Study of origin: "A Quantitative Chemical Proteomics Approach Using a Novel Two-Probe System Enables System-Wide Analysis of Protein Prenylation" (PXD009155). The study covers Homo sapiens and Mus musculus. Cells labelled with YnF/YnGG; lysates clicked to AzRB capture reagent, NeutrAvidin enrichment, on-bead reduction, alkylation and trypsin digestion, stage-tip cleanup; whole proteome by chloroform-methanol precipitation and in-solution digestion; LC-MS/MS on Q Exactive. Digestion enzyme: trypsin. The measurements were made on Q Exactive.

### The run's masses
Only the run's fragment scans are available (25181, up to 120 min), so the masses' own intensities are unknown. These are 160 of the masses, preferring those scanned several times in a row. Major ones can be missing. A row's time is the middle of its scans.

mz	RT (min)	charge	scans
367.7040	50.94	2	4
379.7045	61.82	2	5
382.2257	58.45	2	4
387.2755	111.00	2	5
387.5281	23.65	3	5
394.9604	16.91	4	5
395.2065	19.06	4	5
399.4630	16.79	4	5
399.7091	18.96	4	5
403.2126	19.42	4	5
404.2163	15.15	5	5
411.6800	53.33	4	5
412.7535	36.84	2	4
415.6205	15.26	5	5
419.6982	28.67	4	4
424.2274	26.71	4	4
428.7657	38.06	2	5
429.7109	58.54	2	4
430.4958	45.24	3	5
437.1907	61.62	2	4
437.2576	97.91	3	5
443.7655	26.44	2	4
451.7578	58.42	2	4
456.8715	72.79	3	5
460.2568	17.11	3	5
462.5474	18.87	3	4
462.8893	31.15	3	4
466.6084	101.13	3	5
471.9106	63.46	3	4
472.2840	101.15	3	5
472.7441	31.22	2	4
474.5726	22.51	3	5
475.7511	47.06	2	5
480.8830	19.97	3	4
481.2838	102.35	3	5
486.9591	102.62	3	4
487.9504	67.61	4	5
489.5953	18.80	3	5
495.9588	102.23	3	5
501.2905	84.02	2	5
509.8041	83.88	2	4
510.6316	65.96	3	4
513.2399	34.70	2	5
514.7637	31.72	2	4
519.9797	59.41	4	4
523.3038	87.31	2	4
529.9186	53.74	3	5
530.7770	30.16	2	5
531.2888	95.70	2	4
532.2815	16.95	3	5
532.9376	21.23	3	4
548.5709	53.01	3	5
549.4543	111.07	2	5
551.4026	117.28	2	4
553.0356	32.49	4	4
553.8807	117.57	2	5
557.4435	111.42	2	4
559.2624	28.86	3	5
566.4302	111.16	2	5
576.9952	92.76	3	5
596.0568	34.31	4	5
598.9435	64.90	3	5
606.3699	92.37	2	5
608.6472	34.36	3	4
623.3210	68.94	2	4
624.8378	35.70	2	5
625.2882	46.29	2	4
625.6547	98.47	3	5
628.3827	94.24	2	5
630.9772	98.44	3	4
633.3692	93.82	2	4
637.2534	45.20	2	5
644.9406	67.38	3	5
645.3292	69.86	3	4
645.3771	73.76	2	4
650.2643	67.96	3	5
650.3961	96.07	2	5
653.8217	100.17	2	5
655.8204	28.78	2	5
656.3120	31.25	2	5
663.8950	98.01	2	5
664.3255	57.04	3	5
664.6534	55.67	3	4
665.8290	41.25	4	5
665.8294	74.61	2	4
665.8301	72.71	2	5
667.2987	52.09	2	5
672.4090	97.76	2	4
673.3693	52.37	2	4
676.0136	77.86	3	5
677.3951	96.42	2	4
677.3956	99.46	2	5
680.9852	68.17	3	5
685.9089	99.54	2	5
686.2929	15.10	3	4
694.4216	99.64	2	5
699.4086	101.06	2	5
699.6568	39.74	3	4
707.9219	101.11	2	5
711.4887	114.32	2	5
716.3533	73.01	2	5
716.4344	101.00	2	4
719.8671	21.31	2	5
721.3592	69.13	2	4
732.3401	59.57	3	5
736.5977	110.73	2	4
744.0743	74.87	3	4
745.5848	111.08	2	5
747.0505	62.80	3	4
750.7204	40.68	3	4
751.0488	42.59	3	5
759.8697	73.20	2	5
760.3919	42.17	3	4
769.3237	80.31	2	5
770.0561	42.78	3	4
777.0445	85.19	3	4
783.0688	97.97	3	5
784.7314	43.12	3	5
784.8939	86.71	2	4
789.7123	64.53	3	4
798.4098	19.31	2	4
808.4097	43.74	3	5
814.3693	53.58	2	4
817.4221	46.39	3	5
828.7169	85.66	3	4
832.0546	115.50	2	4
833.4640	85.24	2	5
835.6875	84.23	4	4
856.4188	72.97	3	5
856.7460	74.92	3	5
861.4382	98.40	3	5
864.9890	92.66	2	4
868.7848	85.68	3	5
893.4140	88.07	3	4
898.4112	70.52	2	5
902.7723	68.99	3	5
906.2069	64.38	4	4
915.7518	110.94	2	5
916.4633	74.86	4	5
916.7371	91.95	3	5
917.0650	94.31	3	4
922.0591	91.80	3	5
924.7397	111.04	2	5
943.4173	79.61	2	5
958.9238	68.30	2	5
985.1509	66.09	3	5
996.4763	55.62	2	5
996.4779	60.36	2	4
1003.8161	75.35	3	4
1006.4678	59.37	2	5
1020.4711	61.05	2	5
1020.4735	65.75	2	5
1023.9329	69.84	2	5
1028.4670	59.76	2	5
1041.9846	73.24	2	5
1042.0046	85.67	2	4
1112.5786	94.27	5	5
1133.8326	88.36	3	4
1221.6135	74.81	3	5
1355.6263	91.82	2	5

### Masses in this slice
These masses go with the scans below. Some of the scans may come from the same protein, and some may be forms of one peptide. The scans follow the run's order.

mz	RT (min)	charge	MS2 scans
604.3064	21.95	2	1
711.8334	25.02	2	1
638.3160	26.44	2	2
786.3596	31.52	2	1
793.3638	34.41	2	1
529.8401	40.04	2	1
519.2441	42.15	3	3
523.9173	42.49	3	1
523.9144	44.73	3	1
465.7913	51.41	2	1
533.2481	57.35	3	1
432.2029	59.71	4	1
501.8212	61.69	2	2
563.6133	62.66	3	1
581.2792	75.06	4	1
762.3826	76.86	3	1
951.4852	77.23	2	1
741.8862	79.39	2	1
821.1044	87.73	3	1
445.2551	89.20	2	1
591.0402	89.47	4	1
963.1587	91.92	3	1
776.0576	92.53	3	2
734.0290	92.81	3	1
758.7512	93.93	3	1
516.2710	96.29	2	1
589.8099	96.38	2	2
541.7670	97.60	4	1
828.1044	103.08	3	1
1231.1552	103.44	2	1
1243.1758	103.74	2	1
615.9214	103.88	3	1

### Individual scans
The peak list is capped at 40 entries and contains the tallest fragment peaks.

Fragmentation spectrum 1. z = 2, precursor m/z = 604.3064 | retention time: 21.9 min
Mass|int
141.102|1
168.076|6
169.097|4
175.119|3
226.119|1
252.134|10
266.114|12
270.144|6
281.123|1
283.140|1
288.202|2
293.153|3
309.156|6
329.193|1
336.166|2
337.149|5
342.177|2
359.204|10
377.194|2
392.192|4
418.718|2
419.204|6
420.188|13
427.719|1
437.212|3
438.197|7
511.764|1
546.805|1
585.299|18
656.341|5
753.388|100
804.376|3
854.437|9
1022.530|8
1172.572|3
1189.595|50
Peaks accounted for: y1+ +R 175.119, y3+ +PS 359.204, y5+ +PE 585.299, y6+ +A 656.341, y7+ +P 753.388, y7++ 377.194, y8+ +T 854.437, y8++ 427.719, y10+ +PA 1022.530, y10++ 511.764, b3+ +QGP 283.140, y3-NH3+ 342.177, y8-H2O++ 418.718, y8-NH3++ 419.204, b2-H2O+ 168.076, b3-NH3+ 266.114, b4-H2O+ 336.166, b4-NH3+ 337.149, b5-H2O+ 437.212, b5-NH3+ 438.197, int(PA-CO) 141.102, int(PA) 169.097, int(GPA) 226.119, int(PAT-H2O) 252.134, int(PAT) 270.144
Proposed sequence: QGPATPAPEPSR (almost certain)
From: Nitric oxide synthase 3 (NOS3, P29474)

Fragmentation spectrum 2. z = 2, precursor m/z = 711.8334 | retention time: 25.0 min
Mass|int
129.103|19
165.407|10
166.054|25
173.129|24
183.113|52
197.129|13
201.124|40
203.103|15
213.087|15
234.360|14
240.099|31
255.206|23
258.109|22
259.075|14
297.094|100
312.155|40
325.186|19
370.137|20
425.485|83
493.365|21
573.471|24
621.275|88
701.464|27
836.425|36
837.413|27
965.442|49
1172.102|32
Peaks accounted for: y1+ +M[Oxidation] 166.054, y2+ +M 297.094, y5+ +PVQ 621.275, y8+ +ESK 965.442, b2+ +VT 201.124, b2-H2O+ 183.113, b3-H2O+ 312.155, a2+ 173.129, int(PV) 197.129, int(EQ-H2O) 240.099, int(EQ) 258.109, int(PVQ) 325.186
Proposed sequence: VTEQESKPVQMM[Oxidation] (more likely than not) or VTEQESKPVQM[Oxidation]M (less likely)
From: Ovalbumin (SERPINB14, P01012, Gallus gallus), a common contaminant

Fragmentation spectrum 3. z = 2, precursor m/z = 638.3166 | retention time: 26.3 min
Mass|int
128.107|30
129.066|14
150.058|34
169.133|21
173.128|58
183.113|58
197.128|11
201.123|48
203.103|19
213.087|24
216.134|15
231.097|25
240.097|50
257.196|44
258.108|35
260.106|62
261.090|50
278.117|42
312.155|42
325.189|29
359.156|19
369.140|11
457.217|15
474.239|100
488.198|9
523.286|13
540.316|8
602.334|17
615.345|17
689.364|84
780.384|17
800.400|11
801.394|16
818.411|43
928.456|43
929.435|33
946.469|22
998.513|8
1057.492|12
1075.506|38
Peaks accounted for: y1+ +M 150.058, y2+ +Q 278.117, y4+ +PV 474.239, y5+ +K 602.334, y6+ +S 689.364, y7+ +E 818.411, y8+ +Q 946.469, y9+ +E 1075.506, b2+ +VT 201.123, b9+ 998.513, y2-H2O+ 260.106, y2-NH3+ 261.090, y4-NH3+ 457.217, y7-H2O+ 800.400, y8-H2O+ 928.456, y8-NH3+ 929.435, y9-H2O+ 1057.492, b2-H2O+ 183.113, b3-H2O+ 312.155, a2+ 173.128, int(PV-CO) 169.133, int(PV) 197.128, int(TE-CO) 203.103, int(TE-H2O) 213.087, int(SK) 216.134, int(TE) 231.097, int(EQ-H2O) 240.097, int(EQ) 258.108, int(PVQ) 325.189, int(TEQ) 359.156, int(TEQE) 488.198
Proposed sequence: VTEQESKPVQM (almost certain)
From: Ovalbumin (SERPINB14, P01012, Gallus gallus), a common contaminant

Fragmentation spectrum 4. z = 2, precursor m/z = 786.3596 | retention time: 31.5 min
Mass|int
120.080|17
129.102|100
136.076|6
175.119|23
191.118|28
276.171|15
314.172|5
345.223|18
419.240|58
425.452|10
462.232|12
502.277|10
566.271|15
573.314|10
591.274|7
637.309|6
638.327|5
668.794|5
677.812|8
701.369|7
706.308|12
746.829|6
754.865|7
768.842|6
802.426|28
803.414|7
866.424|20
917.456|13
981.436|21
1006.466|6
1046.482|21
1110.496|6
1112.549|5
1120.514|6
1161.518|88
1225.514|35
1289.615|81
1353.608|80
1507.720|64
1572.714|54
Peaks accounted for: y1+ +R 175.119, y3+ +PF 419.240, y4+ +M[Oxidation] 566.271, y5+ +A 637.309, y7+ +TQ 866.424, y8+ +D 981.436, y9+ +E 1110.496, y10+ +D 1225.514, y11+ +K 1353.608, b4+ 462.232, b5+ +E 591.274, b6+ +D 706.308, b9+ +TQA 1006.466, y4-CH4SO+ 502.277, y5-CH4SO+ 573.314, y6-CH4SO+ 701.369, y9-CH4SO+ 1046.482, y10-CH4SO+ 1161.518, y11-CH4SO+ 1289.615, y11-NH3++ 668.794, a2+ 191.118, immonium F 120.080
Proposed sequence: AFKDEDTQAM[Oxidation]PFR (almost certain)
From: Ovalbumin (SERPINB14, P01012, Gallus gallus), a common contaminant

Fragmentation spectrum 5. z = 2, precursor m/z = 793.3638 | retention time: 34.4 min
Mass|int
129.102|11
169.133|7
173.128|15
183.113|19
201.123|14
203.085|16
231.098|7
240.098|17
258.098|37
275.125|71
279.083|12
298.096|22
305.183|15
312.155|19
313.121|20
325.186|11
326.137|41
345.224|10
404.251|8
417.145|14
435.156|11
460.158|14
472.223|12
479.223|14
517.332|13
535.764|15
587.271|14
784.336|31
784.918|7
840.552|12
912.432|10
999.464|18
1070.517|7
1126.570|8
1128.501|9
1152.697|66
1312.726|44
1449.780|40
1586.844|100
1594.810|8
Compared with scan 3, this peptide measures about 310.09 Da heavier. Shared peaks include that scan's b2+. Shifted by that mass: that scan's y1+ to 460.158 (y3+ here), y4+ to 784.336 (y6+ here), y5+ to 912.432 (y7+ here), y6+ to 999.464 (y8+ here), y7+ to 1128.501 (y9+ here).
Peaks accounted for: y2+ +MY 313.121, y3+ +M[Oxidation] 460.158, y6+ +PVQ 784.336, y7+ +K 912.432, y8+ +S 999.464, y9+ +E 1128.501, b2+ +VT 201.123, b5+ +EQE 587.271, b10+ 1126.570, b2-H2O+ 183.113, b3-H2O+ 312.155, a2+ 173.128, int(PVQ) 325.186, int(PVQM[Oxidation]) 472.223
Proposed sequence: VTEQESKPVQM[Oxidation]MY (highly likely)
From: Ovalbumin (SERPINB14, P01012, Gallus gallus), a common contaminant

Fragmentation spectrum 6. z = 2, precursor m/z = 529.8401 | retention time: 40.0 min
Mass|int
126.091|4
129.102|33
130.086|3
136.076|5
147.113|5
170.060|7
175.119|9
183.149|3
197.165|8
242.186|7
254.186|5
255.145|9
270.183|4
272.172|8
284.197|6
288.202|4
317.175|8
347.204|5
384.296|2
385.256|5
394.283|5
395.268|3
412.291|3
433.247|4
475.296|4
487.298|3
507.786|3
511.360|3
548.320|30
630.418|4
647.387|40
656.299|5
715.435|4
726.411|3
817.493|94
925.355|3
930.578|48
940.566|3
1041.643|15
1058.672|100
Peaks accounted for: y1+ +R 175.119, y2+ +P 272.172, y3+ +L 385.256, y4+ +Y 548.320, y5+ +V 647.387, y6+ +K[Acetyl] 817.493, y7+ +I 930.578, b2+ +KI 242.186, b3+ +K[Acetyl] 412.291, b4+ +V 511.360, y2-NH3+ 255.145, b3-H2O+ 394.283, b3-NH3+ 395.268, a3+ 384.296, precursor+ 1058.672, int(K[Acetyl]V) 270.183, int(IK[Acetyl]) 284.197, int(K[Acetyl]VY) 433.247, immonium K(ac)-NH3 126.091, immonium Y 136.076
Proposed sequence: KIK[Acetyl]VYLPR (highly likely)
From: Ovalbumin (SERPINB14, P01012, Gallus gallus), a common contaminant

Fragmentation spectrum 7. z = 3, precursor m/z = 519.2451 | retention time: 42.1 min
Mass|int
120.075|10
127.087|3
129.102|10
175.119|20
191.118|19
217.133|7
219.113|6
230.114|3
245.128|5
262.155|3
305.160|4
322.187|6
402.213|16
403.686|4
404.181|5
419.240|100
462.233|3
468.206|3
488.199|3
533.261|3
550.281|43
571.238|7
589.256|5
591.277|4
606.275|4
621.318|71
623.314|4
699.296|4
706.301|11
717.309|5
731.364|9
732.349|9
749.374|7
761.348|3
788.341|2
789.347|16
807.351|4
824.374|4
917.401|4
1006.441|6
Compared with scan 4, this peptide measures about 15.99 Da lighter. Shared peaks include that scan's b4+, b5+, b6+, y1+ and y3+. Shifted by that mass: scan 4's y4+ to 550.281, y5+ to 621.318.
Peaks accounted for: y1+ +R 175.119, y2+ +F 322.187, y3+ +P 419.240, y4+ +M 550.281, y5+ +A 621.318, y6+ +Q 749.374, b2+ +AF 219.113, b4+ +KD 462.233, b5+ +E 591.277, b6+ +D 706.301, b7+ +T 807.351, b7++ 404.181, b8++ +Q 468.206, b9+ +A 1006.441, y2-NH3+ 305.160, y3-NH3+ 402.213, y6-NH3+ 732.349, b7-H2O+ 789.347, b8-H2O+ 917.401, a2+ 191.118, int(PF-CO) 217.133, int(TQ) 230.114, int(PF) 245.128, int(KDED) 488.199
Proposed sequence: AFKDEDTQAMPFR (almost certain)
From: Ovalbumin (SERPINB14, P01012, Gallus gallus), a common contaminant

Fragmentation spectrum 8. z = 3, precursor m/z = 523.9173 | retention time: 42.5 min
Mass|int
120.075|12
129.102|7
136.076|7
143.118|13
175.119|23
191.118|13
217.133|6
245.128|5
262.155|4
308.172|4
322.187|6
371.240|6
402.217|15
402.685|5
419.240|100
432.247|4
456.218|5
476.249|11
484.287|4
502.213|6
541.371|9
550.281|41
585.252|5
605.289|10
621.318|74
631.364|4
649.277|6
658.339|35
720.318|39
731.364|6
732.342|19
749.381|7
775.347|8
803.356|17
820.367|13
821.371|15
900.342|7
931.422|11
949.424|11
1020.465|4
Relative to scan 7, the neutral mass is about 14.02 Da heavier. Recurring here: scan 7's y1+, y2+, y3+, y4+, y5+ and y6+. Shifted by that mass: that scan's b4+ to 476.249, b5+ to 605.289, b6+ to 720.318, b7+ to 821.371, b9+ to 1020.465.
Peaks accounted for: y1+ +R 175.119, y2+ +F 322.187, y3+ +P 419.240, y4+ +M 550.281, y5+ +A 621.318, y6+ +Q 749.381, b4+ 476.249, b5+ +E 605.289, b6+ +D 720.318, b7+ +T 821.371, b8+ +Q 949.424, b9+ +A 1020.465, y3-NH3+ 402.217, y6-NH3+ 732.342, b7-H2O+ 803.356, b8-H2O+ 931.422, a2+ 191.118, int(PF-CO) 217.133, int(PF) 245.128, int(K[Methyl]DED) 502.213
Proposed sequence: AFK[Methyl]DEDTQAMPFR (about even) or AFKD[Methyl]EDTQAMPFR (less likely)
From: Ovalbumin (SERPINB14, P01012, Gallus gallus), a common contaminant

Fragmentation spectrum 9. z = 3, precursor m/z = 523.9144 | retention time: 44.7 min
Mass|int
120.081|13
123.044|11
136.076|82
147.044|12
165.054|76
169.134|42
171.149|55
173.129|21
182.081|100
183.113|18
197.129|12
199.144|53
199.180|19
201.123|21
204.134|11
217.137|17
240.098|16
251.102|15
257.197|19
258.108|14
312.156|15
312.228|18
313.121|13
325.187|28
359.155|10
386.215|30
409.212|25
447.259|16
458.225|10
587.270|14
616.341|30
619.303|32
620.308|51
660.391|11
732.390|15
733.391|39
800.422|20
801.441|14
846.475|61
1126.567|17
Relative to scan 5, the neutral mass is about 15.99 Da lighter. Shared peaks include scan 5's b2+, b5+, b10+ and y2+.
Peaks accounted for: y1+ +Y 182.081, y2+ +M 313.121, b2+ +VT 201.123, b4+ +EQ 458.225, b5+ +E 587.270, b10+ 1126.567, b2-H2O+ 183.113, b3-H2O+ 312.156, b11-H2O++ 620.308, a2+ 173.129, int(PVQ) 325.187, int(TEQ) 359.155, immonium Y 136.076
Proposed sequence: VTEQESKPVQMMY (almost certain)
From: Ovalbumin (SERPINB14, P01012, Gallus gallus), a common contaminant

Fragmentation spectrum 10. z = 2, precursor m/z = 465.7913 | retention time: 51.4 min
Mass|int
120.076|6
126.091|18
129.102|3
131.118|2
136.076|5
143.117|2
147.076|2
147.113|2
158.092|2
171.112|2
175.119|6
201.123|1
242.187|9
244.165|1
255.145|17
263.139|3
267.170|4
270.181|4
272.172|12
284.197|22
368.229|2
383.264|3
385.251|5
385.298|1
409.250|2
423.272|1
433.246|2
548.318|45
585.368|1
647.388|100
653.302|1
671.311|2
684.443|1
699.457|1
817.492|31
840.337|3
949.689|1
Compared with scan 6, this peptide measures about 128.10 Da lighter. Recurring here: that scan's y1+, y2+, y3+, y4+, y5+ and y6+. Shifted by that mass: that scan's b3+ to 284.197 (b2+ here), b4+ to 383.264 (b3+ here).
Peaks accounted for: y1+ +R 175.119, y2+ +P 272.172, y3+ +L 385.251, y4+ +Y 548.318, y5+ +V 647.388, y6+ +K[Acetyl] 817.492, y6++ 409.250, b2+ +IK[Acetyl] 284.197, b3+ +V 383.264, y1-NH3+ 158.092, y2-NH3+ 255.145, y3-NH3+ 368.229, b2-NH3+ 267.170, int(K[Acetyl]V-CO) 242.187, int(VY) 263.139, int(K[Acetyl]V) 270.181, int(K[Acetyl]VY) 433.246, immonium K(ac)-NH3 126.091, immonium Y 136.076, immonium K(ac) 143.117
Proposed sequence: IK[Acetyl]VYLPR (highly likely)
From: Ovalbumin (SERPINB14, P01012, Gallus gallus), a common contaminant

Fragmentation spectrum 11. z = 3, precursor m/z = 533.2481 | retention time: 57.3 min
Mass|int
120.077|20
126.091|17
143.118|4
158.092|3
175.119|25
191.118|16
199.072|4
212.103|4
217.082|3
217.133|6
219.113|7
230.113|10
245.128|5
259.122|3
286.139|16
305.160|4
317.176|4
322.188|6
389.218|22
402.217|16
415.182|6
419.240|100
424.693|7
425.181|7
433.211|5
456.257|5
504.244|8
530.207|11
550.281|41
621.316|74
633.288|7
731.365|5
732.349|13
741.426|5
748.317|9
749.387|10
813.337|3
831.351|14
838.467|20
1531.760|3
Against scan 7, this peptide measures about 42.01 Da heavier. The peaks in common include scan 7's b2+, y1+, y2+, y3+, y4+ and y5+. Shifted by that mass, divided by the ion's charge: scan 7's b4+ to 504.244, b5+ to 633.288, b6+ to 748.317, b7++ to 425.181.
Peaks accounted for: y1+ +R 175.119, y2+ +F 322.188, y3+ +P 419.240, y4+ +M 550.281, y5+ +A 621.316, b2+ +AF 219.113, b3+ +K[Acetyl] 389.218, b4+ +D 504.244, b5+ +E 633.288, b6+ +D 748.317, b7++ +T 425.181, y1-NH3+ 158.092, y2-NH3+ 305.160, y3-NH3+ 402.217, y6-NH3+ 732.349, b7-H2O+ 831.351, a2+ 191.118, int(DT-H2O) 199.072, int(TQ-H2O) 212.103, int(DT) 217.082, int(PF-CO) 217.133, int(TQ) 230.113, int(PF) 245.128, int(K[Acetyl]D) 286.139, int(K[Acetyl]DE) 415.182, int(FK[Acetyl]D) 433.211, int(K[Acetyl]DED) 530.207, immonium K(ac)-NH3 126.091, immonium K(ac) 143.118
Proposed sequence: AFK[Acetyl]DEDTQAMPFR (highly likely)
From: Ovalbumin (SERPINB14, P01012, Gallus gallus), a common contaminant

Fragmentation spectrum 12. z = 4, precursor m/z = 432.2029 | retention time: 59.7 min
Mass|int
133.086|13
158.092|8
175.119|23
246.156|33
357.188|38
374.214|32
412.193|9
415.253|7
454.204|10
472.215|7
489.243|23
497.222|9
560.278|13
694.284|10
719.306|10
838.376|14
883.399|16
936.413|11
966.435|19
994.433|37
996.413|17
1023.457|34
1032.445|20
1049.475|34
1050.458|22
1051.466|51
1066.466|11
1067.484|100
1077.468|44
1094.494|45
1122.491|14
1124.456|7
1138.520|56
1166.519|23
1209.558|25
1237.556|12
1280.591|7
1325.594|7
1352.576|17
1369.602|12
Peaks accounted for: y1+ +R 175.119, y2+ +A 246.156, y3+ +Q 374.214, y4+ +D 489.243, y5+ +A 560.278, b7+ 719.306, b9+ +FQ 994.433, b11+ +TA 1166.519, b12+ +A 1237.556, b13+ +D 1352.576, y1-NH3+ 158.092, y3-NH3+ 357.188, y4-NH3+ 472.215, b10-H2O+ 1077.468, a9+ 966.435, a11+ 1138.520, a12+ 1209.558
Proposed sequence: GGLEPINFQTAADQAR, carrying a calcium ion in place of two protons (+37.947 Da) at an undetermined site (about even)
From: Ovalbumin (SERPINB14, P01012, Gallus gallus), a common contaminant, if the peptide is right

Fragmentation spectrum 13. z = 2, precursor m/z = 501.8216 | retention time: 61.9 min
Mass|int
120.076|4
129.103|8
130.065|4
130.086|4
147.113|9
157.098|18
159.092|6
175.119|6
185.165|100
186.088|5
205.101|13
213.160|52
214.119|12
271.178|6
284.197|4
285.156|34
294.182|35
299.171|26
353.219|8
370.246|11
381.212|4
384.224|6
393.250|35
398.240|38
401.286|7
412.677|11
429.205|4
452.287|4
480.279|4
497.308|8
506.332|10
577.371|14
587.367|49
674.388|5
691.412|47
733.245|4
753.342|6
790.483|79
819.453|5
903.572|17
Peaks accounted for: y1+ +K 147.113, y2+ +F 294.182, y3+ +V 393.250, y4+ +I 506.332, y5+ +A 577.371, y6+ +N 691.412, y7+ +V 790.483, y8+ +L 903.572, y8++ 452.287, b2+ +VL 213.160, b5+ +VNA 497.308, y1-H2O+ 129.103, y1-NH3+ 130.086, y6-NH3+ 674.388, b5-NH3+ 480.279, a2+ 185.165, int(NA) 186.088, int(VN) 214.119, int(AIV) 284.197, int(VNA) 285.156, int(NAI) 299.171, int(LVNA) 398.240
Proposed sequence: VLVNAIVFK (almost certain)
From: Ovalbumin (SERPINB14, P01012, Gallus gallus), a common contaminant

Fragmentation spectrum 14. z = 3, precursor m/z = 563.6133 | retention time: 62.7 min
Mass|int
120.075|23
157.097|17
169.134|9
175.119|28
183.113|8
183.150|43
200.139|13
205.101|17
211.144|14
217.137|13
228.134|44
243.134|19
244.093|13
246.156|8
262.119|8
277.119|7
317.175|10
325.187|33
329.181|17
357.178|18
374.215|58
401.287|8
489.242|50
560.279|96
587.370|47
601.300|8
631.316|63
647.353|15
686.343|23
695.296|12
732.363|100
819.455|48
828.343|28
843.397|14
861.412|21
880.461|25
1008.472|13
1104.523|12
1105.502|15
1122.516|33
Peaks accounted for: y1+ +R 175.119, y2+ +A 246.156, y3+ +Q 374.215, y4+ +D 489.242, y5+ +A 560.279, y6+ +A 631.316, y7+ +T 732.363, y8+ +Q[Deamidated] 861.412, y9+ +F 1008.472, y10+ +N 1122.516, b3+ +GGL 228.134, b4+ +E 357.178, y8-H2O+ 843.397, a3+ 200.139, a4+ 329.181, int(PI-CO) 183.150, int(PI) 211.144, int(LE) 243.134, int(DQ) 244.093, int(NF) 262.119, int(FQ[Deamidated]) 277.119, int(PIN) 325.187, int(PINFQ[Deamidated]) 601.300
Proposed sequence: GGLEPINFQ[Deamidated]TAADQAR (highly likely)
From: Ovalbumin (SERPINB14, P01012, Gallus gallus), a common contaminant

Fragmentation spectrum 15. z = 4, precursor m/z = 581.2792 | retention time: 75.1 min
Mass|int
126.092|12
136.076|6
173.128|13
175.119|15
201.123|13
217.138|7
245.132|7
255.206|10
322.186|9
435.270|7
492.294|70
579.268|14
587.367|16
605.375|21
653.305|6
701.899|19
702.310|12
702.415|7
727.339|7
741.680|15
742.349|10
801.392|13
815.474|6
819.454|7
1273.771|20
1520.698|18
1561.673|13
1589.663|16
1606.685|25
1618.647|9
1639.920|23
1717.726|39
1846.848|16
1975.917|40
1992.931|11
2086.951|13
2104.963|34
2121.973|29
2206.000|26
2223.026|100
Against scan 3, the neutral mass is about 1046.47 Da heavier. Shared peaks include that scan's b2+. Moved by the same mass: scan 3's y8+ to 1992.931 (y16+ here), y9+ to 2121.973 (y17+ here).
Peaks accounted for: y1+ +R 175.119, y2+ +F 322.186, y3+ +L 435.270, y4+ +G 492.294, y5+ +I 605.375, y16+ 1992.931, y17+ +E 2121.973, y18+ +T 2223.026, y18+++ 741.680, b2+ +VT 201.123, b13+ 1589.663, b14+ +Q 1717.726, y15-H2O+ 1846.848, y16-NH3+ 1975.917, y17-NH3+ 2104.963, y18-NH3+ 2206.000, a2+ 173.128, a13+ 1561.673, immonium Y 136.076
Proposed sequence: VTEQESKPVQMMYQIGLFR + a calcium ion in place of two protons (+37.947 Da) (site open) (highly likely)
From: Ovalbumin (SERPINB14, P01012, Gallus gallus), a common contaminant

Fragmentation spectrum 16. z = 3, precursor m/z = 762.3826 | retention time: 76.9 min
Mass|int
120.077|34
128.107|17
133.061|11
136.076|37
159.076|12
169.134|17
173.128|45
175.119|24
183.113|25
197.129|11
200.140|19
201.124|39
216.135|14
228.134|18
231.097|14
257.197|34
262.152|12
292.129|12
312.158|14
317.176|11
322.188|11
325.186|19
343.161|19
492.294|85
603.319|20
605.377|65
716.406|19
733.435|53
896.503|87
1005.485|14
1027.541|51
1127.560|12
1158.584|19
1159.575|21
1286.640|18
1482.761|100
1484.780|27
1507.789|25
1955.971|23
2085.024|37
Relative to scan 15, this peptide measures about 36.96 Da lighter. Shared peaks include that scan's b2+, y1+, y2+, y4+ and y5+. Moved by the same mass: that scan's y16+ to 1955.971, y17+ to 2085.024.
Peaks accounted for: y1+ +R 175.119, y2+ +F 322.188, y4+ +GL 492.294, y5+ +I 605.377, y6+ +Q 733.435, y7+ +Y 896.503, y8+ +M 1027.541, y9+ +M 1158.584, y10+ +Q 1286.640, y12+ +PV 1482.761, y16+ 1955.971, y17+ +E 2085.024, b2+ +VT 201.124, b10+ 1127.560, y6-NH3+ 716.406, b2-H2O+ 183.113, b3-H2O+ 312.158, a2+ 173.128, int(PV-CO) 169.134, int(PV) 197.129, int(VQ-CO) 200.140, int(SK) 216.135, int(VQ) 228.134, int(TE) 231.097, int(YQ) 292.129, int(PVQ) 325.186, immonium Y 136.076
Proposed sequence: VTEQ[Deamidated]ESKPVQMMYQIGLFR (highly likely)
From: Ovalbumin (SERPINB14, P01012, Gallus gallus), a common contaminant

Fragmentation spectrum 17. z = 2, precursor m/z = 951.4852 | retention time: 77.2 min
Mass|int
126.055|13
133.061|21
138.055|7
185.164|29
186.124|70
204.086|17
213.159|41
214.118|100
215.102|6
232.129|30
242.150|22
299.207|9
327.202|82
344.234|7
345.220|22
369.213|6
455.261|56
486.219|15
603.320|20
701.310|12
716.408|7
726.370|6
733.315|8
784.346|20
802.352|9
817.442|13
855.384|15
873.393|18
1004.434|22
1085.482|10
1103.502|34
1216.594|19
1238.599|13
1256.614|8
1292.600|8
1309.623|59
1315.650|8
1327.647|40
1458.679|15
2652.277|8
Peaks accounted for: y1+ +N 133.061, y2+ +V 232.129, b2+ +NV 214.118, b3+ +L 327.202, b4+ +Q 455.261, b7+ +PSS 726.370, b12+ 1256.614, b13+ +A 1327.647, b14+ +M 1458.679, y2-NH3+ 215.102, b12-H2O+ 1238.599, a2+ 186.124, a3+ 299.207, int(VL-CO) 185.164, int(VL) 213.159, int(LQ) 242.150, int(PSSVD) 486.219
Proposed sequence: NVLQPSSVDSQTAMVLVN (almost certain)
From: Ovalbumin (SERPINB14, P01012, Gallus gallus), a common contaminant

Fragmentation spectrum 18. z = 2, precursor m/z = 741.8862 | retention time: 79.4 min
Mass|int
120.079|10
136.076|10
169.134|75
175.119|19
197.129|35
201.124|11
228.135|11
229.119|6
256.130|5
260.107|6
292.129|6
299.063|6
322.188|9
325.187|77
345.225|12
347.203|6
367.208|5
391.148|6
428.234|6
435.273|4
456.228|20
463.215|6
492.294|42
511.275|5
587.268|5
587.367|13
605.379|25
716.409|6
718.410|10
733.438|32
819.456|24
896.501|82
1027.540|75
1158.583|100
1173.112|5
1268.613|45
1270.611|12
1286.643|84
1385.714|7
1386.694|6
Compared with scan 16, this peptide measures about 802.37 Da lighter. Shared peaks include scan 16's y2+, y4+, y5+, y6+, y7+, y8+, y9+ and y10+. Moved by the same mass: scan 16's b10+ to 325.187 (b3+ here).
Peaks accounted for: y1+ +R 175.119, y2+ +F 322.188, y3+ +L 435.273, y4+ +G 492.294, y5+ +I 605.379, y6+ +Q 733.438, y7+ +Y 896.501, y8+ +M 1027.540, y9+ +M 1158.583, y10+ +Q 1286.643, y11+ +V 1385.714, b2+ +PV 197.129, b3+ +Q 325.187, b4+ +M 456.228, b5+ +M 587.268, y6-NH3+ 716.409, a2+ 169.134, a4+ 428.234, int(VQ) 228.135, int(QM) 260.107, int(YQ) 292.129, int(QMM) 391.148, immonium F 120.079, immonium Y 136.076
Proposed sequence: PVQMMYQIGLFR (almost certain)
From: Ovalbumin (SERPINB14, P01012, Gallus gallus), a common contaminant

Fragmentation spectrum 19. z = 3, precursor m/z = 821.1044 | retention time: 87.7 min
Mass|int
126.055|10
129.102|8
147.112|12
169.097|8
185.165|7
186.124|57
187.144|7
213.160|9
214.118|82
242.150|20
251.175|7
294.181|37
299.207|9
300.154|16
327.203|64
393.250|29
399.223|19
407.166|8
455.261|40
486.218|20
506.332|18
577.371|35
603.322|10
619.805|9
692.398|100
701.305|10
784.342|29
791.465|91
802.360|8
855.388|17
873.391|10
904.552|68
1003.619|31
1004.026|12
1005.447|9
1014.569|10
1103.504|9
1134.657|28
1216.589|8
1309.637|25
Against scan 17, this peptide measures about 559.34 Da heavier. The peaks in common include that scan's b2+, b3+ and b4+. Shifted by that mass: that scan's y1+ to 692.398 (y6+ here), y2+ to 791.465 (y7+ here).
Peaks accounted for: y1+ +K 147.112, y2+ +F 294.181, y3+ +V 393.250, y4+ +I 506.332, y5+ +A 577.371, y6+ +N[Deamidated] 692.398, y7+ +V 791.465, y8+ +L 904.552, y9+ +V 1003.619, y10+ +M 1134.657, y19++ 1004.026, b2+ +NV 214.118, b3+ +L 327.203, b4+ +Q 455.261, y1-H2O+ 129.102, b13-H2O+ 1309.637, a2+ 186.124, a3+ 299.207, int(VL-CO) 185.165, int(VL) 213.160, int(LQ) 242.150, int(N[Deamidated]AI) 300.154, int(LVN[Deamidated]A) 399.223, int(PSSVD) 486.218
Proposed sequence: NVLQPSSVDSQTAMVLVN[Deamidated]AIVFK (almost certain)
From: Ovalbumin (SERPINB14, P01012, Gallus gallus), a common contaminant

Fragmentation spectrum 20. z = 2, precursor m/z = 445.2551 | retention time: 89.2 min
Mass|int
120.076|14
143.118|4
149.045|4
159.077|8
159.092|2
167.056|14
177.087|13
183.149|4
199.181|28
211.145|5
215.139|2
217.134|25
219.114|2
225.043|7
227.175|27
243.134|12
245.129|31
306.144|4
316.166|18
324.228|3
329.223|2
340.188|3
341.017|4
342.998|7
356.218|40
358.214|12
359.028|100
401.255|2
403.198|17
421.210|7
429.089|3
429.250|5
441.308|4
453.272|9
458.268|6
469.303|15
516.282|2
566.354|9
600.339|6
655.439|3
Peaks accounted for: y2+ +AS 177.087, y4+ +PF 421.210, b2+ +IL 227.175, b3+ +E 356.218, b4+ +L 469.303, b5+ +P 566.354, y2-H2O+ 159.077, y3-H2O+ 306.144, y4-H2O+ 403.198, y5-H2O+ 516.282, a2+ 199.181, a4+ 441.308, int(PFA) 316.166, int(ELP) 340.188, int(LPF) 358.214, int(LPFA) 429.250, int(LELP) 453.272
Proposed sequence: ILELPFAS (almost certain)
From: Ovalbumin (SERPINB14, P01012, Gallus gallus), a common contaminant

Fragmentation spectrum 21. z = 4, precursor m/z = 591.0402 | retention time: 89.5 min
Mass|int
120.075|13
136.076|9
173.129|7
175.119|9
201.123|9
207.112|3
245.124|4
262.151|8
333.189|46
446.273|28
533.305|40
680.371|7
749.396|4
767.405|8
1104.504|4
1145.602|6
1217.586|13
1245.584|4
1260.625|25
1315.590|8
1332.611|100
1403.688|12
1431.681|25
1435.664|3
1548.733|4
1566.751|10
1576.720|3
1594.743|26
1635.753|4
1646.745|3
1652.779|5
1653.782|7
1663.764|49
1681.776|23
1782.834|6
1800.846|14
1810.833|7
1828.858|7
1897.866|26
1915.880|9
Peaks accounted for: y1+ +R 175.119, y2+ +S 262.151, y3+ +A 333.189, y4+ +L 446.273, y5+ +S 533.305, y6+ +F 680.371, y7+ +S 767.405, b10+ 1217.586, b11+ +D 1332.611, b12+ +V 1431.681, b13+ +Y 1594.743, b14+ +S 1681.776, b15+ +F 1828.858, b16+ +S 1915.880, y2-NH3+ 245.124, y7-H2O+ 749.396, y14-H2O+ 1646.745, b11-NH3+ 1315.590, b13-H2O+ 1576.720, b14-H2O+ 1663.764, b15-H2O+ 1810.833, b16-H2O+ 1897.866, a2+ 201.123, a12+ 1403.688, a13+ 1566.751, a14+ 1653.782, a15+ 1800.846, immonium Y 136.076
Proposed sequence: DILNQIT[Phospho]KPNDVYSFSLASR (more likely than not)
From: Ovalbumin (SERPINB14, P01012, Gallus gallus), a common contaminant, if the peptide is right

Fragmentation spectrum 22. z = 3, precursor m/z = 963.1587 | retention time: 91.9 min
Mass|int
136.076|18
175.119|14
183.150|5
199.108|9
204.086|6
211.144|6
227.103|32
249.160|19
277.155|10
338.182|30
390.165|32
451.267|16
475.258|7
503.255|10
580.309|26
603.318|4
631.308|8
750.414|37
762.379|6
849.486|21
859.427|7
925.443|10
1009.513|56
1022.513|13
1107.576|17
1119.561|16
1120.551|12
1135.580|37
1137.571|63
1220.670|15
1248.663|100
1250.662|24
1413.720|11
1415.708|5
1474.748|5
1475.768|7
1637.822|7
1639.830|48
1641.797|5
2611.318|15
Peaks accounted for: y1+ +R 175.119, y2+ +Y 338.182, y3+ +L 451.267, y4+ +E 580.309, y5+ +K[Acetyl] 750.414, y6+ +V 849.486, y7+ +C[Carbamidomethyl] 1009.513, y8+ +Q 1137.571, y9+ +L 1250.662, y10+ +Y 1413.720, y12+ +PE 1639.830, y20+ 2611.318, b2+ +LY 277.155, b6+ 762.379, b7+ +Y 925.443, b9+ +PI 1135.580, b10+ +L 1248.663, b12+ +PE 1474.748, b13+ +Y 1637.822, y8-H2O+ 1119.561, y8-NH3+ 1120.551, a2+ 249.160, a10+ 1220.670, int(PI-CO) 183.150, int(PE-CO) 199.108, int(PI) 211.144, int(PE) 227.103, int(PEY) 390.165, int(PEYLQ) 631.308, immonium Y 136.076
Proposed sequence: LYAEERYPILPEYLQC[Carbamidomethyl]VK[Acetyl]ELYR (highly likely)
From: Ovalbumin (SERPINB14, P01012, Gallus gallus), a common contaminant

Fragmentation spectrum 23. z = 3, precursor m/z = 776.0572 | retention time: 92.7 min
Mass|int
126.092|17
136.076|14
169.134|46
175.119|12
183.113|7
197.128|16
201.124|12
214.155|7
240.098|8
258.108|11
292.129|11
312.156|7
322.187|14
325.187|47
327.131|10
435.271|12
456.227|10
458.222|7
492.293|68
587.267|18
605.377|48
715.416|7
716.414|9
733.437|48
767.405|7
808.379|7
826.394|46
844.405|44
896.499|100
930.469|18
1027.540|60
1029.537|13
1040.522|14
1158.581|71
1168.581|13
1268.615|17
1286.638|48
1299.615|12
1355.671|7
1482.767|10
Relative to scan 15, the neutral mass is about 4.06 Da heavier. Shared peaks include scan 15's b2+, y1+, y2+, y3+, y4+ and y5+.
Peaks accounted for: y1+ +R 175.119, y2+ +F 322.187, y3+ +L 435.271, y4+ +G 492.293, y5+ +I 605.377, y6+ +Q 733.437, y7+ +Y 896.499, y8+ +M 1027.540, y9+ +M 1158.581, y10+ +Q 1286.638, y12+ +PV 1482.767, b2+ +VT 201.124, b4+ +EQ 458.222, b5+ +E 587.267, b7+ +SK[Acetyl] 844.405, b9+ +PV 1040.522, b10+ +Q 1168.581, b11+ +M 1299.615, y6-NH3+ 716.414, b2-H2O+ 183.113, b3-H2O+ 312.156, b7-H2O+ 826.394, int(PV-CO) 169.134, int(PV) 197.128, int(EQ-H2O) 240.098, int(EQ) 258.108, int(YQ) 292.129, int(PVQ) 325.187, int(PVQM) 456.227, immonium K(ac)-NH3 126.092, immonium Y 136.076
Proposed sequence: VTEQESK[Acetyl]PVQMMYQIGLFR (highly likely)
From: Ovalbumin (SERPINB14, P01012, Gallus gallus), a common contaminant

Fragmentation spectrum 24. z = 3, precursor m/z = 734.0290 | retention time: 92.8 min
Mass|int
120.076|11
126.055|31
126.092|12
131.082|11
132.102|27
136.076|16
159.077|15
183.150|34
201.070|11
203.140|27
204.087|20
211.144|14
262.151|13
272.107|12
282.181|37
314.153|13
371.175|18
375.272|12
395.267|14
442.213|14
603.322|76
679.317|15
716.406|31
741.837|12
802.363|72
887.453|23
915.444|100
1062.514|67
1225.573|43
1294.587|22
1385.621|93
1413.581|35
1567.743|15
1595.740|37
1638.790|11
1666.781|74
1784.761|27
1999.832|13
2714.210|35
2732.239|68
Peaks accounted for: y1+ +L 132.102, y2+ +A 203.140, b7+ 802.363, b8+ +I 915.444, b9+ +F 1062.514, b10+ +Y 1225.573, b11+ +C[Carbamidomethyl] 1385.621, b12++ +P 741.837, b13+ +I 1595.740, b14+ +A 1666.781, a8+ 887.453, a13+ 1567.743, a14+ 1638.790, int(SA-CO) 131.082, int(SA) 159.077, int(PI-CO) 183.150, int(PI) 211.144, int(PIA) 282.181, int(C[Carbamidomethyl]PI) 371.175, int(PIAI) 395.267, int(C[Carbamidomethyl]PIA) 442.213, immonium Y 136.076
Proposed sequence: VHHANENIFYC[Carbamidomethyl]PIAIMSAL (almost certain)
From: Ovalbumin (SERPINB14, P01012, Gallus gallus), a common contaminant

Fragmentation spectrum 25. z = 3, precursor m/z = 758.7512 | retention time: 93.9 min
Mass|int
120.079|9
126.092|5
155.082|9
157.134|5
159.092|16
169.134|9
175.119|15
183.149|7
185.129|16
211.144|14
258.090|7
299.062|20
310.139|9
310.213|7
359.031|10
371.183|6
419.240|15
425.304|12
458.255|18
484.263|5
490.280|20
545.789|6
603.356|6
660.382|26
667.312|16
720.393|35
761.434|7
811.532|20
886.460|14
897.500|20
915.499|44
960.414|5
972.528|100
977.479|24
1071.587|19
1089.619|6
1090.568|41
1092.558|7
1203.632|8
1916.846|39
Peaks accounted for: y1+ +R 175.119, y3+ +PF 419.240, y4+ +A 490.280, y5+ +I 603.356, y6+ +G 660.382, y7+ +T 761.434, y9+ +PG 915.499, y9++ 458.255, y10+ +G 972.528, y11+ +V 1071.587, b2+ +LP 211.144, b7+ 720.393, b9+ +PC[Carbamidomethyl] 977.479, b10+ +I 1090.568, b11+ +L 1203.632, y9-H2O+ 897.500, a2+ 183.149, int(GP) 155.082, int(IA-CO) 157.134, int(IA) 185.129, int(PC[Carbamidomethyl]) 258.090, int(PPD) 310.139, int(LPC[Carbamidomethyl]I) 484.263, immonium F 120.079
Proposed sequence: LPPDPSLPC[Carbamidomethyl]ILVGPGTGIAPFR (almost certain)
From: Nitric oxide synthase 3 (NOS3, P29474)

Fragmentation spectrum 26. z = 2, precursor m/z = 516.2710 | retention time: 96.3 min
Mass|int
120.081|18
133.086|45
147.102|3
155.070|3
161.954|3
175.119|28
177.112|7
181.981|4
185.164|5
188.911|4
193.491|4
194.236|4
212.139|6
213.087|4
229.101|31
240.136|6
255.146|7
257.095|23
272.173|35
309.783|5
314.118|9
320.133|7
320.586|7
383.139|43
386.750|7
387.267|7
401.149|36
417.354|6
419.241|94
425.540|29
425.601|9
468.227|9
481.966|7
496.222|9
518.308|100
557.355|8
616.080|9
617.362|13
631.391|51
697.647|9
Peaks accounted for: y1+ +R 175.119, y2+ +P 272.173, y3+ +F 419.241, y4+ +V 518.308, y5+ +L 631.391, b2+ +C[Pyro-carbamidomethyl]L 257.095, b3+ +G 314.118, b4+ +S 401.149, y2-NH3+ 255.146, b4-H2O+ 383.139, b5-H2O+ 496.222, a2+ 229.101, immonium F 120.081
Proposed sequence: C[Pyro-carbamidomethyl]LGSLVFPR (more likely than not)
From: Nitric oxide synthase 3 (NOS3, P29474), if the peptide is right

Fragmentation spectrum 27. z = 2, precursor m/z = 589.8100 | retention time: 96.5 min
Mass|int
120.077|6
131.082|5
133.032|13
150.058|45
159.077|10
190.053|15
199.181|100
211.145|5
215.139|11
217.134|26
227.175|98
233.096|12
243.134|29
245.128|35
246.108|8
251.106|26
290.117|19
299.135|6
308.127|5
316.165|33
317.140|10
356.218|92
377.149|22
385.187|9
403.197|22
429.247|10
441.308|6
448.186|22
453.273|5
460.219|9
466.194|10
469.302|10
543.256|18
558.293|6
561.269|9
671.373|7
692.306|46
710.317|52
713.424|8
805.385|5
Compared with scan 20, the neutral mass is about 289.11 Da heavier. Shared peaks include that scan's b2+, b3+ and b4+. Moved by the same mass: scan 20's y2+ to 466.194 (y5+ here), y4+ to 710.317 (y7+ here).
Peaks accounted for: y1+ +M 150.058, y2+ +T 251.106, y3+ +G 308.127, y5+ +AS 466.194, y7+ +PF 710.317, b2+ +IL 227.175, b3+ +E 356.218, b4+ +L 469.302, b6+ +PF 713.424, y2-H2O+ 233.096, y3-H2O+ 290.117, y4-H2O+ 377.149, y5-H2O+ 448.186, y7-H2O+ 692.306, y8-H2O+ 805.385, a2+ 199.181, a4+ 441.308, int(AS-CO) 131.082, int(AS) 159.077, int(LP) 211.145, int(LE-CO) 215.139, int(PF-CO) 217.134, int(LE) 243.134, int(PF) 245.128, int(SGT) 246.108, int(PFA) 316.165, int(PFAS) 403.197, int(LPFA) 429.247, int(LELP) 453.273, int(PFASG) 460.219, int(PFASGT) 561.269
Proposed sequence: ILELPFASGTM (almost certain)
From: Ovalbumin (SERPINB14, P01012, Gallus gallus), a common contaminant

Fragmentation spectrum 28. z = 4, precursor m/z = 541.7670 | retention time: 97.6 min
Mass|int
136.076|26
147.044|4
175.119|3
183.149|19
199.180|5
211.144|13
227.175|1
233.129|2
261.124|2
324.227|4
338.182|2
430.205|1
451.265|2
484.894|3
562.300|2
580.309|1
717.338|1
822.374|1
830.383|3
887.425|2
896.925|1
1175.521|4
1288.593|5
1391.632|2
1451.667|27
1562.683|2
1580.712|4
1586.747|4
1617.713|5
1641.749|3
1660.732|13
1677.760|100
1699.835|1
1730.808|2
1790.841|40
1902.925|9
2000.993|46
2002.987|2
Peaks accounted for: nothing assigned
Proposed sequence: no peptide assigned

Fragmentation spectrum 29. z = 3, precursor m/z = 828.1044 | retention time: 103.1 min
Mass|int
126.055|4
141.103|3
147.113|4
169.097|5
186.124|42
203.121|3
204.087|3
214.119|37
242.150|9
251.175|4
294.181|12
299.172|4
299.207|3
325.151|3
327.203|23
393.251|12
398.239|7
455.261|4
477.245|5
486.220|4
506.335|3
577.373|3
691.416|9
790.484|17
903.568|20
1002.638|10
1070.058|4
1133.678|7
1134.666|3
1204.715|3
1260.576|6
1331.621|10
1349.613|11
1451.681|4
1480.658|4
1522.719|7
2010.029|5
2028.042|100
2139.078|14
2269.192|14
Against scan 19, this peptide measures about 21.00 Da heavier. Shared peaks include that scan's b2+, b3+, b4+, y1+, y2+, y3+, y4+ and y5+.
Peaks accounted for: y1+ +K 147.113, y2+ +F 294.181, y3+ +V 393.251, y4+ +I 506.335, y5+ +A 577.373, y6+ +N 691.416, y7+ +V 790.484, y8+ +L 903.568, y9+ +V 1002.638, y10+ +M 1133.678, y11+ +A 1204.715, y19+ 2028.042, y21+ +LQ 2269.192, b2+ +NV 214.119, b3+ +L 327.203, b4+ +Q 455.261, y19-H2O+ 2010.029, y20-NH3+ 2139.078, b12-H2O+ 1260.576, b13-H2O+ 1331.621, a2+ 186.124, a3+ 299.207, int(LQ) 242.150, int(NAI) 299.172, int(LVNA) 398.239
Proposed sequence: NVLQPSSVDSQTAMVLVNAIVFK with a sodium ion in place of a proton (+21.982 Da); the site is not settled (highly likely)
From: Ovalbumin (SERPINB14, P01012, Gallus gallus), a common contaminant

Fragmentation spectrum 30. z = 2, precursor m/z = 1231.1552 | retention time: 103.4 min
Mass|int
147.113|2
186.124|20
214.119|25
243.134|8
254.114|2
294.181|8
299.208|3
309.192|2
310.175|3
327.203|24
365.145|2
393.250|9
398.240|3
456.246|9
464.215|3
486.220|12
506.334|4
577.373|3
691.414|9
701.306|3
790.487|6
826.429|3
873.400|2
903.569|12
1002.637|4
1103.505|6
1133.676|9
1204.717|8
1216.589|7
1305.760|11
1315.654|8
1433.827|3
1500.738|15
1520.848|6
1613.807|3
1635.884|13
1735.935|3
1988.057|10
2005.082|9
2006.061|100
Same neutral mass as scan 19, in a different charge state, but 16 min later. A modification may sit on another residue here, which would move the fragments between the two sites. The peaks in common include scan 19's b2+, b3+, y1+, y2+, y3+, y4+ and y5+.
Peaks accounted for: y1+ +K 147.113, y2+ +F 294.181, y3+ +V 393.250, y4+ +I 506.334, y5+ +A 577.373, y6+ +N 691.414, y7+ +V 790.487, y8+ +L 903.569, y9+ +V 1002.637, y10+ +M 1133.676, y11+ +A 1204.717, y12+ +T 1305.760, y13+ +Q 1433.827, y14+ +S 1520.848, y15+ +D 1635.884, y19+ 2006.061, b2+ +NV 214.119, b3+ +L 327.203, b4+ +Q[Deamidated] 456.246, b8+ 826.429, y19-H2O+ 1988.057, b3-H2O+ 309.192, b3-NH3+ 310.175, a2+ 186.124, a3+ 299.208, int(LQ[Deamidated]) 243.134, int(LVNA) 398.240, int(PSSVD) 486.220
Proposed sequence: NVLQ[Deamidated]PSSVDSQTAMVLVNAIVFK (almost certain)
From: Ovalbumin (SERPINB14, P01012, Gallus gallus), a common contaminant

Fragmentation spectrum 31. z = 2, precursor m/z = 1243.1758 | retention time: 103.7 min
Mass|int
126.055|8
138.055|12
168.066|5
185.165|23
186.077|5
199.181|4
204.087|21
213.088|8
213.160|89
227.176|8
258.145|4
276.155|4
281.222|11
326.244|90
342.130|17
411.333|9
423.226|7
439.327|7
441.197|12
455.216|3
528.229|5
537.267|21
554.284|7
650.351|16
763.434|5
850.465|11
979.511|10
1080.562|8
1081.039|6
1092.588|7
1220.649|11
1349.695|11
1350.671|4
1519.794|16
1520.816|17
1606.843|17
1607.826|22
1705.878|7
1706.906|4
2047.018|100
Peaks accounted for: y2+ +EK 276.155, y3+ +F 423.226, y4+ +N 537.267, y5+ +I 650.351, y6+ +I 763.434, y7+ +S 850.465, y8+ +E 979.511, y9+ +L 1092.588, y10+ +Q 1220.649, y11+ +E 1349.695, y13+ +GL 1519.794, y14+ +S 1606.843, y18+ 2047.018, y19++ +L 1080.562, b2+ +LV 213.160, b3+ +L 326.244, b4+ +L 439.327, y2-H2O+ 258.145, a2+ 185.165, a4+ 411.333, int(LL-CO) 199.181, int(PD) 213.088, int(LL) 227.176, int(PDE) 342.130, int(PDEV) 441.197, int(LPDE) 455.216, int(PDEVS) 528.229
Proposed sequence: LVLLPDEVSGLEQLESIINFEK (almost certain)
From: Ovalbumin (SERPINB14, P01012, Gallus gallus), a common contaminant

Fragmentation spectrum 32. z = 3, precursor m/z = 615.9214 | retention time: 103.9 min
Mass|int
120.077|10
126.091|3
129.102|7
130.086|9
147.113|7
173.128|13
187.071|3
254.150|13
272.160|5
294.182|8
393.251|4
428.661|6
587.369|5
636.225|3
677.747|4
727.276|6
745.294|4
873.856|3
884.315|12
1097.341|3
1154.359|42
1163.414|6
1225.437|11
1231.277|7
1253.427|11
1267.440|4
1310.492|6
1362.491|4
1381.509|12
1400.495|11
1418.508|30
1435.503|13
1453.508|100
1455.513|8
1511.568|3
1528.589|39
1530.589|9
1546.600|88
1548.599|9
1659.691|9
Peaks accounted for: y1+ +K 147.113, y2+ +F 294.182, y3+ +V 393.251, b9+ 884.315, b13+ 1453.508, y1-H2O+ 129.102, y1-NH3+ 130.086, b13-H2O+ 1435.503
Proposed sequence: GSIGAAS[Phospho]MEFC[Carbamidomethyl]FDVFK (less likely) or GS[Phospho]IGAASMEFC[Carbamidomethyl]FDVFK (less likely)
From: Ovalbumin (SERPINB14, P01012, Gallus gallus), a common contaminant, if the peptide is right

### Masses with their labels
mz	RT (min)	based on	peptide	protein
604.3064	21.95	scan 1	QGPATPAPEPSR	NOS3
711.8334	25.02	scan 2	VTEQESKPVQMM[Oxidation] (site uncertain)	SERPINB14 of Gallus gallus, a contaminant
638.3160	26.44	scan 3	VTEQESKPVQM	SERPINB14 of Gallus gallus, a contaminant
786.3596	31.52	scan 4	AFKDEDTQAM[Oxidation]PFR	SERPINB14 of Gallus gallus, a contaminant
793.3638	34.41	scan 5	VTEQESKPVQM[Oxidation]MY	SERPINB14 of Gallus gallus, a contaminant
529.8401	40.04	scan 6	KIK[Acetyl]VYLPR	SERPINB14 of Gallus gallus, a contaminant
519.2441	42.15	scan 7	AFKDEDTQAMPFR	SERPINB14 of Gallus gallus, a contaminant
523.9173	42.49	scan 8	AFK[Methyl]DEDTQAMPFR (site uncertain)	SERPINB14 of Gallus gallus, a contaminant
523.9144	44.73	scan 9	VTEQESKPVQMMY	SERPINB14 of Gallus gallus, a contaminant
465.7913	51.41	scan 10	IK[Acetyl]VYLPR	SERPINB14 of Gallus gallus, a contaminant
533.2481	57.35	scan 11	AFK[Acetyl]DEDTQAMPFR	SERPINB14 of Gallus gallus, a contaminant
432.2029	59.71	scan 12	GGLEPINFQTAADQAR plus a calcium ion in place of two protons (+37.947 Da), site not determined (only a guess)	SERPINB14 of Gallus gallus, a contaminant, if the peptide is right
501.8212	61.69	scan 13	VLVNAIVFK	SERPINB14 of Gallus gallus, a contaminant
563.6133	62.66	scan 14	GGLEPINFQ[Deamidated]TAADQAR	SERPINB14 of Gallus gallus, a contaminant
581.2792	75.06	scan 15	VTEQESKPVQMMYQIGLFR and a calcium ion in place of two protons (+37.947 Da), position not fixed by the fragments	SERPINB14 of Gallus gallus, a contaminant
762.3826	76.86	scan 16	VTEQ[Deamidated]ESKPVQMMYQIGLFR	SERPINB14 of Gallus gallus, a contaminant
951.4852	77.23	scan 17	NVLQPSSVDSQTAMVLVN	SERPINB14 of Gallus gallus, a contaminant
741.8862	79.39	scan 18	PVQMMYQIGLFR	SERPINB14 of Gallus gallus, a contaminant
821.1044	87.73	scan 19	NVLQPSSVDSQTAMVLVN[Deamidated]AIVFK	SERPINB14 of Gallus gallus, a contaminant
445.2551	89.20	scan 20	ILELPFAS	SERPINB14 of Gallus gallus, a contaminant
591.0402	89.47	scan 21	DILNQIT[Phospho]KPNDVYSFSLASR (uncertain)	SERPINB14 of Gallus gallus, a contaminant, if the peptide is right
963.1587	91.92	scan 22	LYAEERYPILPEYLQC[Carbamidomethyl]VK[Acetyl]ELYR	SERPINB14 of Gallus gallus, a contaminant
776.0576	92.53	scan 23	VTEQESK[Acetyl]PVQMMYQIGLFR	SERPINB14 of Gallus gallus, a contaminant
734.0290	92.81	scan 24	VHHANENIFYC[Carbamidomethyl]PIAIMSAL	SERPINB14 of Gallus gallus, a contaminant
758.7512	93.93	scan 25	LPPDPSLPC[Carbamidomethyl]ILVGPGTGIAPFR	NOS3
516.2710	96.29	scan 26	C[Pyro-carbamidomethyl]LGSLVFPR (uncertain)	NOS3, if the peptide is right
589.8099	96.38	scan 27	ILELPFASGTM	SERPINB14 of Gallus gallus, a contaminant
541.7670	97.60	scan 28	no label	-
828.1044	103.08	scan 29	NVLQPSSVDSQTAMVLVNAIVFK with a sodium ion in place of a proton (+21.982 Da); the site is not settled	SERPINB14 of Gallus gallus, a contaminant
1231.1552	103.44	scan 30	NVLQ[Deamidated]PSSVDSQTAMVLVNAIVFK	SERPINB14 of Gallus gallus, a contaminant
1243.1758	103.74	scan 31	LVLLPDEVSGLEQLESIINFEK	SERPINB14 of Gallus gallus, a contaminant
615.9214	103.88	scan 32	GSIGAAS[Phospho]MEFC[Carbamidomethyl]FDVFK (only a guess)	SERPINB14 of Gallus gallus, a contaminant, if the peptide is right

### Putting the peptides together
- Scans 1 and 25: 2 peptides of Nitric oxide synthase 3 (NOS3, P29474). These scans cover residues 29-40 and 1001-1022 of its 1203 residues. Scan 26 may belong here too.
- Scans 2, 3, 4, 5, 6, 7, 8, 9, 10, 11, 13, 14, 15, 16, 17, 18, 19, 20, 22, 23, 24, 27, 29, 30 and 31: 17 peptides of Ovalbumin (SERPINB14, P01012, Gallus gallus), a common contaminant. These scans cover residues 21-39, 106-143, 160-182, 188-219, 230-240, 243-264 and 278-285 of its 386 residues. Scans 12, 21 and 32 may belong here too.